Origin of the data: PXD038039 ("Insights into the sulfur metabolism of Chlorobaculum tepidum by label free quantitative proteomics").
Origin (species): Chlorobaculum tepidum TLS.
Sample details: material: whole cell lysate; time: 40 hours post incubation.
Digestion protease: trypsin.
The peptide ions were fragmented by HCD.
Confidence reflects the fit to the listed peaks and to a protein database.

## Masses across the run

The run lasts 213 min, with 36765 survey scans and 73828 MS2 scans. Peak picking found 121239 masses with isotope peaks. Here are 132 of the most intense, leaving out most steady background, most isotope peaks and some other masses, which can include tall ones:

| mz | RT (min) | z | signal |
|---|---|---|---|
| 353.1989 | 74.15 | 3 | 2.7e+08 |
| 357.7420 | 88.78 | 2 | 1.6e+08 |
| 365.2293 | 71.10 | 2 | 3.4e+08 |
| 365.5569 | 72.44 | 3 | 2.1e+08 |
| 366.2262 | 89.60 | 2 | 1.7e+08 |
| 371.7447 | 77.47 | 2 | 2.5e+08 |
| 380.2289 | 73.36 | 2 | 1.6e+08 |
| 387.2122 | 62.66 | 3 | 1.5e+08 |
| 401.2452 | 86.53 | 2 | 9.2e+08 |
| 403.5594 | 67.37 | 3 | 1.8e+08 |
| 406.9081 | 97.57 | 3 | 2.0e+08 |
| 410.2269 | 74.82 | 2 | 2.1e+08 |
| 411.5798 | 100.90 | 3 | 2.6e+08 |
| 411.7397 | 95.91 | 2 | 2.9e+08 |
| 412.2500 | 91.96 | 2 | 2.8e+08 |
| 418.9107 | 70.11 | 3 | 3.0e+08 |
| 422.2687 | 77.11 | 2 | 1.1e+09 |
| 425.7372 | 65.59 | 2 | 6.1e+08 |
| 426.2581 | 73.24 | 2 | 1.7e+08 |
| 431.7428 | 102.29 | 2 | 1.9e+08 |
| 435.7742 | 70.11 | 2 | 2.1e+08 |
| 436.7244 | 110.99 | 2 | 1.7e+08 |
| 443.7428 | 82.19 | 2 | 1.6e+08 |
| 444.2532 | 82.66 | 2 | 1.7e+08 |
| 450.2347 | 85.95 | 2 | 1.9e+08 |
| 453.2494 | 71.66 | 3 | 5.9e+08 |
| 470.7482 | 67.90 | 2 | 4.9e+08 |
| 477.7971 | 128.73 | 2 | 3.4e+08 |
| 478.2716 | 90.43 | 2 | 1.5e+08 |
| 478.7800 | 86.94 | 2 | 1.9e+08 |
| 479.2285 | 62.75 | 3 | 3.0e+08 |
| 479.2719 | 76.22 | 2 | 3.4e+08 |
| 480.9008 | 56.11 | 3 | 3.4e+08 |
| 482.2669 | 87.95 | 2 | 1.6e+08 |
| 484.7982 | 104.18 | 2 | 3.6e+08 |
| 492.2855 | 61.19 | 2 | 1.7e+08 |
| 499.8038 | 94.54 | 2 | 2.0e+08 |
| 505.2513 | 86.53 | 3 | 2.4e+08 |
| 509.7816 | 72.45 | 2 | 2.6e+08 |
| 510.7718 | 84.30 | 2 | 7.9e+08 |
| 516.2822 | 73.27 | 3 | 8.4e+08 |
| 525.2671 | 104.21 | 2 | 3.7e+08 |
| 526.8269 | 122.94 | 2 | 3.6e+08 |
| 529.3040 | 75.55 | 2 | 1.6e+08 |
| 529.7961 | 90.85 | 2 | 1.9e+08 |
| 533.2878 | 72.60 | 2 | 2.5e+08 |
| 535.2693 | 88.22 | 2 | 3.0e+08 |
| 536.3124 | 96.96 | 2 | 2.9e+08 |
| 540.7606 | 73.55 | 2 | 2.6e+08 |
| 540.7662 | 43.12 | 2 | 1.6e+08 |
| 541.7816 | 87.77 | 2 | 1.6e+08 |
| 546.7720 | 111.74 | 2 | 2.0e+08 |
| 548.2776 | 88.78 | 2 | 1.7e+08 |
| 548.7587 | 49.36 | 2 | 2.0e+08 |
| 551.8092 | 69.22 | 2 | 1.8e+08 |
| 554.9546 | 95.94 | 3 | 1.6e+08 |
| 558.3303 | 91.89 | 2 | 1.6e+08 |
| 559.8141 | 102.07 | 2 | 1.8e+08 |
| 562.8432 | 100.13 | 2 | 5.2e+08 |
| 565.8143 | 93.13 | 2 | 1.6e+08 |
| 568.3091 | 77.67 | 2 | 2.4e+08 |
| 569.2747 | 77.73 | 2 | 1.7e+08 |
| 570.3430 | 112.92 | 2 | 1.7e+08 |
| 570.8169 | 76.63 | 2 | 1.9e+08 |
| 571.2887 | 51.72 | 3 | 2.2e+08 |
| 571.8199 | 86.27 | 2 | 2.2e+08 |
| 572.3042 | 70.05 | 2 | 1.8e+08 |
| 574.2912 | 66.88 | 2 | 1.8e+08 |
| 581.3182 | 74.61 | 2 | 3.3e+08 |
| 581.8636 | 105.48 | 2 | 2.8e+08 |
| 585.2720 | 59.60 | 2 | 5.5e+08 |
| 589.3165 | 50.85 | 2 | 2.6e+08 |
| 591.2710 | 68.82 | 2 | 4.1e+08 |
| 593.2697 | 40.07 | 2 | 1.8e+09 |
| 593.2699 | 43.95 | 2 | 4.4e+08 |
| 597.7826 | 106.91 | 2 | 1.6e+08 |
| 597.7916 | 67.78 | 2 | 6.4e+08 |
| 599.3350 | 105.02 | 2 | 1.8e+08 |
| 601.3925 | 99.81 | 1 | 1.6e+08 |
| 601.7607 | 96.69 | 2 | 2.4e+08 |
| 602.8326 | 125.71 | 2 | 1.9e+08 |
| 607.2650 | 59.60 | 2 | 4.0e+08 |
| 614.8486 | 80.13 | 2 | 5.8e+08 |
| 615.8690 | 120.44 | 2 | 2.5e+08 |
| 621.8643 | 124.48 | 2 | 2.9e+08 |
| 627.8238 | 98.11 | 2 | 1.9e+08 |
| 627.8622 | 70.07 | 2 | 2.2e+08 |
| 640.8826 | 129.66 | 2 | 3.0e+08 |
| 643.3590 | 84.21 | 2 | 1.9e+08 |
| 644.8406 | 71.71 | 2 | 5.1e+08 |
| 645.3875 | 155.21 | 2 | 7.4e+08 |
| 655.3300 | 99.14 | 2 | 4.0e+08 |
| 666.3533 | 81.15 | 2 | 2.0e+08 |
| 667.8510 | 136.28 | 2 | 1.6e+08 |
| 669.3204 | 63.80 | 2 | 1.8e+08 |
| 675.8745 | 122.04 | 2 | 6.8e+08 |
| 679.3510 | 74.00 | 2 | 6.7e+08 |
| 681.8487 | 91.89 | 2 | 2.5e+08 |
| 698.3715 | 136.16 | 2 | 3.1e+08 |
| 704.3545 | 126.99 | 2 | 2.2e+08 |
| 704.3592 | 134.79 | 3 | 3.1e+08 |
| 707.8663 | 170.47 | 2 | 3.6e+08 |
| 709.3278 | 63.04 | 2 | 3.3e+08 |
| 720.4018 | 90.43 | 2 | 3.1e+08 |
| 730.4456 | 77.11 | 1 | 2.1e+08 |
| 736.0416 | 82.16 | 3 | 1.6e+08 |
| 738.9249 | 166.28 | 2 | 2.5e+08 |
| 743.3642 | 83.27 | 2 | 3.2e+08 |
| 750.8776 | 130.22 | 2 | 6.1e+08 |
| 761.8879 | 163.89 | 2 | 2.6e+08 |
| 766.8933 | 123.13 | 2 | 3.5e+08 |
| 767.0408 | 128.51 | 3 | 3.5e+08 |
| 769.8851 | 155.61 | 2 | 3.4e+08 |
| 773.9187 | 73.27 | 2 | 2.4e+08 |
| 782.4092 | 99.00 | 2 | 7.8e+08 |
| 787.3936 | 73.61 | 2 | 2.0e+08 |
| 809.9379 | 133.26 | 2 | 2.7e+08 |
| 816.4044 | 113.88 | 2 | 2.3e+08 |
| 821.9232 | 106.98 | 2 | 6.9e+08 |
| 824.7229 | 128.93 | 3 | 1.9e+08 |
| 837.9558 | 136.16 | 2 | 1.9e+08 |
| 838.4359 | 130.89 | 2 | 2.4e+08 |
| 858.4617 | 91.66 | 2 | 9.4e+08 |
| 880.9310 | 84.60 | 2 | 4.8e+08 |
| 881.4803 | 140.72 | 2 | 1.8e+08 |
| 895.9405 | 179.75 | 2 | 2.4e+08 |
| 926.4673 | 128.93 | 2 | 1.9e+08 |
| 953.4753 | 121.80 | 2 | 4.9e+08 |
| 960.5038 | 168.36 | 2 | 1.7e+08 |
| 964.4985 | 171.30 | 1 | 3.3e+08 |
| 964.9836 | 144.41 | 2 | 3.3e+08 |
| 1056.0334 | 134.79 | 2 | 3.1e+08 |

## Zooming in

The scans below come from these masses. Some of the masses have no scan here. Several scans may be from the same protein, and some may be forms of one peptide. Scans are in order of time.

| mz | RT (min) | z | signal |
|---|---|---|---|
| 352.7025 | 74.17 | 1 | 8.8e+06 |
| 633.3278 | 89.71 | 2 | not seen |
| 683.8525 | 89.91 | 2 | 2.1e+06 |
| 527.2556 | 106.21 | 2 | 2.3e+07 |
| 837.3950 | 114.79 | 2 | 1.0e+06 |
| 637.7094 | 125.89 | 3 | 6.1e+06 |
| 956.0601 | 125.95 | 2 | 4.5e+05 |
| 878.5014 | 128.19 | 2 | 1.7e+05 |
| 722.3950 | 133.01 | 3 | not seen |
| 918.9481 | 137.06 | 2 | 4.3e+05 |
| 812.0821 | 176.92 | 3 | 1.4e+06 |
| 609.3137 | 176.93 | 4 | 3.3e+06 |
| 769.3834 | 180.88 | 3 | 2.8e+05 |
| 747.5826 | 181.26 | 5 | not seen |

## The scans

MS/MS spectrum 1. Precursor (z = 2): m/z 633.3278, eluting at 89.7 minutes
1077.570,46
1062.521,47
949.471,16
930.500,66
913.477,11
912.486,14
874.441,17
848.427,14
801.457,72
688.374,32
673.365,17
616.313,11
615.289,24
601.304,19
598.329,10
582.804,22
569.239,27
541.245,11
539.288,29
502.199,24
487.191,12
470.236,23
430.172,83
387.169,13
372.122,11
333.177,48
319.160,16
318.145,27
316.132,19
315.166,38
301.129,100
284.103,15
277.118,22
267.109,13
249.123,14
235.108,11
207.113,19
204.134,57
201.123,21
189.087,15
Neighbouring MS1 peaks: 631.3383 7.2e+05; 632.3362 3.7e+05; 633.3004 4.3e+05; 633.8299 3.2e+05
Putative peptide: TSFELNRVDGK (99%)
Source protein: Sulfide dehydrogenase, flavoprotein subunit, putative (CT1025, Q8KDM1)
Peak assignments: b2 at 189.087 | y2 at 204.134 | internal SF-CO at 207.113 | internal SF at 235.108 | internal FE-CO at 249.123 | internal FE at 277.118 | b3-H2O at 318.145 | y3 at 319.160 | y9²⁺ at 539.288 | y10²⁺ at 582.804 | y6 at 688.374 | y7 at 801.457 | b7 at 848.427 | y8-H2O at 912.486 | y8-NH3 at 913.477 | y8 at 930.500 | b9 at 1062.521 | y9 at 1077.570

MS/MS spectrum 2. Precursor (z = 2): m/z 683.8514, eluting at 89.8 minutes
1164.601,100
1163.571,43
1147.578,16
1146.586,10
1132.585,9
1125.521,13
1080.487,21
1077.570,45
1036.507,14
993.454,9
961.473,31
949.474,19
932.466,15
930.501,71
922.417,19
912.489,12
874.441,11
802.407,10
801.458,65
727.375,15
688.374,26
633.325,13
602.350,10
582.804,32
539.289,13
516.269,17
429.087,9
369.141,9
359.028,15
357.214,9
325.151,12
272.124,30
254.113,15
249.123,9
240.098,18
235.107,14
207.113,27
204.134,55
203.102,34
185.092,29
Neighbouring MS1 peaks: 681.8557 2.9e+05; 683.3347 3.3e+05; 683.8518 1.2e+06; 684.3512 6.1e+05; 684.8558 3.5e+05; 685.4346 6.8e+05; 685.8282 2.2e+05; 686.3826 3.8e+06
Compared with scan 1, this peptide measures about 101.05 Da heavier. Recurring here: that scan's y2, y6, y7, y8, y9, y9²⁺ and y10²⁺. Moved by the same mass: scan 1's b7 to 949.474 (b8 here), b9 to 1163.571 (b10 here).
Putative peptide: TTSFELNRVDGK (99%)
Source protein: Sulfide dehydrogenase, flavoprotein subunit, putative (CT1025, Q8KDM1)
Peak assignments: b2-H2O at 185.092 | b2 at 203.102 | y2 at 204.134 | internal SF-CO at 207.113 | internal SF at 235.107 | b3-H2O at 272.124 | y9²⁺ at 539.289 | y10²⁺ at 582.804 | y11²⁺ at 633.325 | y6 at 688.374 | y7 at 801.458 | y8-H2O at 912.489 | y8 at 930.501 | b8 at 949.474 | y9 at 1077.570 | y10-H2O at 1146.586 | y10-NH3 at 1147.578 | b10 at 1163.571 | y10 at 1164.601

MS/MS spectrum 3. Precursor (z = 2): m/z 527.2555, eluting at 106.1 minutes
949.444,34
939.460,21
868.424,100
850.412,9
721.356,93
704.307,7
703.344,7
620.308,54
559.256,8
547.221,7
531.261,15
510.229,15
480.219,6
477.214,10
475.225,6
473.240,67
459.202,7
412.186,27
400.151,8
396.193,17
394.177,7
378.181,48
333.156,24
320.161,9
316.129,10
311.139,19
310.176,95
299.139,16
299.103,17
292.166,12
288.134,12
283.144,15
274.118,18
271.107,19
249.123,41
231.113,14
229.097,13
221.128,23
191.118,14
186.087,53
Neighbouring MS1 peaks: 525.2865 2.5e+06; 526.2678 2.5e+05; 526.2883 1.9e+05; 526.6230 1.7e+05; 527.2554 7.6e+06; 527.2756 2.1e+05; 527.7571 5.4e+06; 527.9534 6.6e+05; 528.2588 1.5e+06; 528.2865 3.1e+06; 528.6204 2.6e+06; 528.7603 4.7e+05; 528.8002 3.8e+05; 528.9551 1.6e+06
Putative peptide: NAFTFYYK (99%)
Source protein: Sulfide dehydrogenase, flavoprotein subunit, putative (CT1025, Q8KDM1)
Peak assignments: b2 at 186.087 | internal FT-CO at 221.128 | internal FT-H2O at 231.113 | internal FT at 249.123 | internal FY-CO at 283.144 | y2-H2O at 292.166 | y2 at 310.176 | internal FY at 311.139 | b3-NH3 at 316.129 | internal AFT at 320.161 | b3 at 333.156 | internal FTF-H2O at 378.181 | internal TFY-H2O at 394.177 | internal FTF at 396.193 | internal TFY at 412.186 | y3 at 473.240 | internal FTFY at 559.256 | y4 at 620.308 | y5-H2O at 703.344 | y5 at 721.356 | y6-H2O at 850.412 | y6 at 868.424 | y7 at 939.460

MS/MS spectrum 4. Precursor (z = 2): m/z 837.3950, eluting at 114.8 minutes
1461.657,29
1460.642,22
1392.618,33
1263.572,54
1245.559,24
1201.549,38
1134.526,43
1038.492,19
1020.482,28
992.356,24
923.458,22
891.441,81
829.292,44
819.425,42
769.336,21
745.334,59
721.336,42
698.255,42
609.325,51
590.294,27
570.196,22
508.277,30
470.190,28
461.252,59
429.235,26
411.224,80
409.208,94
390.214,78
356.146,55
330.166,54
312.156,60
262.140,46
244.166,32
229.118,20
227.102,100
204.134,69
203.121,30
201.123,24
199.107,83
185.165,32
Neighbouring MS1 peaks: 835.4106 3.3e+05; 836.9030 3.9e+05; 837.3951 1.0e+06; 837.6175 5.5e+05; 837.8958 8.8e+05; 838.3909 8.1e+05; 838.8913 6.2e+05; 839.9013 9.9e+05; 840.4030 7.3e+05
Putative peptide: IAPEENEGLMEAWGK (99%)
Source protein: Sulfide dehydrogenase, flavoprotein subunit, putative (CT1025, Q8KDM1)
Peak assignments: y2 at 204.134 | internal PEE at 356.146 | y3 at 390.214 | b4 at 411.224 | y4 at 461.252 | internal PEEN at 470.190 | y5 at 590.294 | y6 at 721.336 | y13²⁺ at 745.334 | y8 at 891.441 | y9 at 1020.482 | y10 at 1134.526 | y11-H2O at 1245.559 | y11 at 1263.572 | y12 at 1392.618

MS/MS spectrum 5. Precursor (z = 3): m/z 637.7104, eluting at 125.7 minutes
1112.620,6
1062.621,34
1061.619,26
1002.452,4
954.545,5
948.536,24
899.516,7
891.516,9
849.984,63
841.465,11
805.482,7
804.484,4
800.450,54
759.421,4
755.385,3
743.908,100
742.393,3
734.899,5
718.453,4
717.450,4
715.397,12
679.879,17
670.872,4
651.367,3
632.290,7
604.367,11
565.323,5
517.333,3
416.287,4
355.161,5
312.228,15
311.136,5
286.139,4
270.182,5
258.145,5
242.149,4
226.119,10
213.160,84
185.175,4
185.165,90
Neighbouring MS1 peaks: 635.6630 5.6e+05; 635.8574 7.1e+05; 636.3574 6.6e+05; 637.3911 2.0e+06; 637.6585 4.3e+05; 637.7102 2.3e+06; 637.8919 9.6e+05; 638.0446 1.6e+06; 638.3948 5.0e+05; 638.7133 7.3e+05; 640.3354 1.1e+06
Putative peptide: IVVLGAGTAGTIVSNNLRR (99%)
Source protein: Sulfide dehydrogenase, flavoprotein subunit, putative (CT1025, Q8KDM1)
Peak assignments: a2 at 185.165 | b2 at 213.160 | internal LGA at 242.149 | internal VLG at 270.182 | b3 at 312.228 | y10²⁺ at 565.323 | y12²⁺ at 651.367 | y13-H2O²⁺ at 670.872 | y13²⁺ at 679.879 | y14²⁺ at 715.397 | y15-H2O²⁺ at 734.899 | y6-NH3 at 742.393 | y15²⁺ at 743.908 | y6 at 759.421 | y16²⁺ at 800.450 | y7-NH3 at 841.465 | y17²⁺ at 849.984 | y18²⁺ at 899.516 | y8-NH3 at 954.545 | y10-NH3 at 1112.620
Probably mixed in: LVLGSSISTLGVK (2+), giving y4 at 416.287 | y5 at 517.333 | y6 at 604.367 | y7 at 717.450 | y8 at 804.484 | y9 at 891.516 | y10 at 948.536 | y11 at 1061.619

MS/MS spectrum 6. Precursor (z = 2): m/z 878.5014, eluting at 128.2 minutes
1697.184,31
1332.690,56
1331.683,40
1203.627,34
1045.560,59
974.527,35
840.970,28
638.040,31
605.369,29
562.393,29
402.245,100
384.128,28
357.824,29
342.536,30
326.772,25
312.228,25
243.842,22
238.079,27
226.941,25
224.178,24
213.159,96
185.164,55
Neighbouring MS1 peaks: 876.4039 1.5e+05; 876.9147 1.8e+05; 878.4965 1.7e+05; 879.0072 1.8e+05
Putative peptide: IVVLGAGTAGTIVSN(+0.98)NLR (85%)
Source protein: Sulfide dehydrogenase, flavoprotein subunit, putative (CT1025, Q8KDM1)
Peak assignments: a2 at 185.164 | b2 at 213.159 | b3 at 312.228 | y3 at 402.245 | y9 at 974.527 | y10 at 1045.560 | y12 at 1203.627 | y14 at 1331.683 | y14 iso1 at 1332.690

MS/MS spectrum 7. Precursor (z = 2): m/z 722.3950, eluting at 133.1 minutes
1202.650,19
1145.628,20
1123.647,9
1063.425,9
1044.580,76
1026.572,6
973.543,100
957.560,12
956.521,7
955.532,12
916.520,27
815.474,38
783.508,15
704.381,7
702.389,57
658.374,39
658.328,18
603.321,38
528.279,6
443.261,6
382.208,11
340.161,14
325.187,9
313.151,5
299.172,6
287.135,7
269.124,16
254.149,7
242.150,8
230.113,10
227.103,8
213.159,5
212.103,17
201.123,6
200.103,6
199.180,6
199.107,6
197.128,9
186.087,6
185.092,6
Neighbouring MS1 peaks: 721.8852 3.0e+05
Putative peptide: LGAGTAGTIVSNNLR (90%)
Source protein: Sulfide dehydrogenase, flavoprotein subunit, putative (CT1025, Q8KDM1)
Peak assignments: internal GAG at 186.087 | internal AGT-H2O at 212.103 | internal IV at 213.159 | internal AGT at 230.113 | b3 at 242.150 | internal GAGT at 287.135 | b4 at 299.172 | b5-H2O at 382.208 | b7 at 528.279 | y5 at 603.321 | y6 at 702.389 | y7 at 815.474 | y8 at 916.520 | y9-H2O at 955.532 | y9-NH3 at 956.521 | y9 at 973.543 | y10-H2O at 1026.572 | y10 at 1044.580 | y11 at 1145.628 | y12 at 1202.650

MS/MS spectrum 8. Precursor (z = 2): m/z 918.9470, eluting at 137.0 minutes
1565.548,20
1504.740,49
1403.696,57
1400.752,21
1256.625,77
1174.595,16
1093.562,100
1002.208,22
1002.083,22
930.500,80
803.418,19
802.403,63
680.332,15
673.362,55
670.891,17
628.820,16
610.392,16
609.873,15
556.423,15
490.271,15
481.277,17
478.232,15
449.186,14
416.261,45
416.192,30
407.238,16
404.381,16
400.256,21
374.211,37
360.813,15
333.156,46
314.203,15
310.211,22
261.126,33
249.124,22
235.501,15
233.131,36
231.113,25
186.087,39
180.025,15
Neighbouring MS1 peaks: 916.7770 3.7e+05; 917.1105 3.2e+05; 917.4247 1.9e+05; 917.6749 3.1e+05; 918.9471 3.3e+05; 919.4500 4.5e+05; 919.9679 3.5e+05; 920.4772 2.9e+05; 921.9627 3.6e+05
Relative to scan 3, this peptide measures about 783.38 Da heavier. Shared peaks include that scan's b2 and b3. Moved by the same mass: scan 3's y2 to 1093.562 (y9 here), y3 to 1256.625 (y10 here), y4 to 1403.696 (y11 here), y5 to 1504.740 (y12 here).
Putative peptide: NAFTFYYKEAADQLR (99%)
Source protein: Sulfide dehydrogenase, flavoprotein subunit, putative (CT1025, Q8KDM1)
Peak assignments: b2 at 186.087 | internal FT-H2O at 231.113 | internal FT at 249.124 | b3 at 333.156 | b4-H2O at 416.192 | y3 at 416.261 | y10²⁺ at 628.820 | y6 at 673.362 | y7 at 802.403 | y8 at 930.500 | y9 at 1093.562 | y10 at 1256.625 | y11 at 1403.696 | y12 at 1504.740

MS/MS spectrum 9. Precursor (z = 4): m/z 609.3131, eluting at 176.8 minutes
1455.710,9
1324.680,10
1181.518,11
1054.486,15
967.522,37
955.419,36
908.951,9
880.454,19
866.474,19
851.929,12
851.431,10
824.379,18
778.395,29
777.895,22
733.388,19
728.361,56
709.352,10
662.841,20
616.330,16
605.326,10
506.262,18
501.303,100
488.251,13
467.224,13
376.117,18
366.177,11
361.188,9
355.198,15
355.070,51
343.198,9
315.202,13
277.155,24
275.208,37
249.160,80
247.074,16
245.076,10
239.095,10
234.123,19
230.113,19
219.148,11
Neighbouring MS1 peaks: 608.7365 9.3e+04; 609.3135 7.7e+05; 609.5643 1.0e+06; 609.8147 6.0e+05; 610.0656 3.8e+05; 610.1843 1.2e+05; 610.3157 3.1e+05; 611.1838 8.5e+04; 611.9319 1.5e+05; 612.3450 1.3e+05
Putative peptide: YITAGINFVMDEITHIDPEKK (99%)
Source protein: Sulfide dehydrogenase, flavoprotein subunit, putative (CT1025, Q8KDM1)
Peak assignments: internal TAG at 230.113 | internal DE at 245.076 | internal MD at 247.074 | a2 at 249.160 | y2 at 275.208 | b2 at 277.155 | internal ITAG at 343.198 | internal PEK at 355.198 | internal NFV at 361.188 | internal HID at 366.177 | internal MDE at 376.117 | internal THID at 467.224 | b5-H2O at 488.251 | y4 at 501.303 | b5 at 506.262 | y10²⁺ at 605.326 | y5 at 616.330 | y11²⁺ at 662.841 | y12²⁺ at 728.361 | b7 at 733.388 | y13²⁺ at 777.895 | y13²⁺ iso1 at 778.395 | y14²⁺ at 851.431 | y14²⁺ iso1 at 851.929 | y7 at 866.474 | b8 at 880.454 | y8 at 967.522 | y11 at 1324.680 | y12 at 1455.710

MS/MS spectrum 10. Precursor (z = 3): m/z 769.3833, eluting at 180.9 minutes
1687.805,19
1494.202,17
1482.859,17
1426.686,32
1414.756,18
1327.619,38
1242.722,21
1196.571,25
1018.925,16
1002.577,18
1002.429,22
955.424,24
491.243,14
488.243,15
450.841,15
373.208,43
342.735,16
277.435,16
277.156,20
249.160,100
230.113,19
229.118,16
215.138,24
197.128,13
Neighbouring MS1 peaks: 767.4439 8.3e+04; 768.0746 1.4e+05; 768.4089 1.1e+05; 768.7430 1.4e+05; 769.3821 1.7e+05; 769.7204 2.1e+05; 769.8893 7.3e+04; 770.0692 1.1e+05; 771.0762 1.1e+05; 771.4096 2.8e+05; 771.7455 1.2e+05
Relative to scan 9, this peptide measures about 128.10 Da lighter. Recurring here: scan 9's b2. Moved by the same mass: that scan's y4 to 373.208 (y3 here), y5 to 488.243 (y4 here), y11 to 1196.571 (y10 here), y12 to 1327.619 (y11 here).
Putative peptide: YITAGINFVMDEITHIDPEK (90%)
Source protein: Sulfide dehydrogenase, flavoprotein subunit, putative (CT1025, Q8KDM1)
Peak assignments: internal IT-H2O at 197.128 | internal IT at 215.138 | internal ID at 229.118 | internal TAG at 230.113 | a2 at 249.160 | b2 at 277.156 | y3 at 373.208 | y4 at 488.243 | y10 at 1196.571 | y11 at 1327.619 | y12 at 1426.686 | y14 at 1687.805

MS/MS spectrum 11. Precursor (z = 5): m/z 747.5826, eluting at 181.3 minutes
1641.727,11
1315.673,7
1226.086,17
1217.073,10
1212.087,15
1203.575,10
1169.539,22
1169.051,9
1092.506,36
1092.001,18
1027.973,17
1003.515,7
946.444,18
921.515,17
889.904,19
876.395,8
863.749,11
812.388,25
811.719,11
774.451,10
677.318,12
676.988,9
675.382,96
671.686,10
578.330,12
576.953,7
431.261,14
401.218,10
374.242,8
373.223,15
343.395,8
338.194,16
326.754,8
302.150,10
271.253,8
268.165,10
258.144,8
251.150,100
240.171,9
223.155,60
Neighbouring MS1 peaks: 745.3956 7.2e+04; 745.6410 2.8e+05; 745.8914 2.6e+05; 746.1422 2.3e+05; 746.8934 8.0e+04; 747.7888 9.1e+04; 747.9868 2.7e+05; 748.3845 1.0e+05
Putative peptide: HLPADWEITVIDRDDDHIYQPGLLFVPFGVQK (90%)
Source protein: Sulfide dehydrogenase, flavoprotein subunit, putative (CT1025, Q8KDM1)
Peak assignments: a2 at 223.155 | b2 at 251.150 | y2-NH3 at 258.144 | internal PGL at 268.165 | internal PFG at 302.150 | y6²⁺ at 338.194 | y3 at 374.242 | internal VPFG at 401.218 | y4 at 431.261 | y5 at 578.330 | y6 at 675.382 | b17³⁺ at 676.988 | b17³⁺ iso1 at 677.318 | y7 at 774.451 | b20³⁺ at 811.719 | y8 at 921.515 | b16²⁺ at 946.444 | b20²⁺ at 1217.073

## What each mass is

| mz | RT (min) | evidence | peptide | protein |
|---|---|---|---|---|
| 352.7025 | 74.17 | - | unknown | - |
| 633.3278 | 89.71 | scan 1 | TSFELNRVDGK | Sulfide dehydrogenase, flavoprotein subunit, putative (Q8KDM1) |
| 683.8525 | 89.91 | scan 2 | TTSFELNRVDGK | Sulfide dehydrogenase, flavoprotein subunit, putative (Q8KDM1) |
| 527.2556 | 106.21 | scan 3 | NAFTFYYK | Sulfide dehydrogenase, flavoprotein subunit, putative (Q8KDM1) |
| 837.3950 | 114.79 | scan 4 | IAPEENEGLMEAWGK | Sulfide dehydrogenase, flavoprotein subunit, putative (Q8KDM1) |
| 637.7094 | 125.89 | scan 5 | IVVLGAGTAGTIVSNNLRR | Sulfide dehydrogenase, flavoprotein subunit, putative (Q8KDM1) |
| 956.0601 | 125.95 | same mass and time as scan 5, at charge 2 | IVVLGAGTAGTIVSNNLRR | Sulfide dehydrogenase, flavoprotein subunit, putative (Q8KDM1) |
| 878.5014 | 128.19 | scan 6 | IVVLGAGTAGTIVSN(+0.98)NLR | Sulfide dehydrogenase, flavoprotein subunit, putative (Q8KDM1) |
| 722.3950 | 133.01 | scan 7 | LGAGTAGTIVSNNLR | Sulfide dehydrogenase, flavoprotein subunit, putative (Q8KDM1) |
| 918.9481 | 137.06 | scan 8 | NAFTFYYKEAADQLR | Sulfide dehydrogenase, flavoprotein subunit, putative (Q8KDM1) |
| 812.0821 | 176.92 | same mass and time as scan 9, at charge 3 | YITAGINFVMDEITHIDPEKK | Sulfide dehydrogenase, flavoprotein subunit, putative (Q8KDM1) |
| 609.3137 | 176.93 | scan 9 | YITAGINFVMDEITHIDPEKK | Sulfide dehydrogenase, flavoprotein subunit, putative (Q8KDM1) |
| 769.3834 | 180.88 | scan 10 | YITAGINFVMDEITHIDPEK | Sulfide dehydrogenase, flavoprotein subunit, putative (Q8KDM1) |
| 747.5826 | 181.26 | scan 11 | HLPADWEITVIDRDDDHIYQPGLLFVPFGVQK | Sulfide dehydrogenase, flavoprotein subunit, putative (Q8KDM1) |

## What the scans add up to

- Scans 1, 2, 3, 4, 5, 6, 7, 8, 9, 10 and 11: 11 peptides of Sulfide dehydrogenase, flavoprotein subunit, putative (CT1025, Q8KDM1). These scans cover residues 5-55, 66-86, 108-137 and 216-227 of its 408 residues.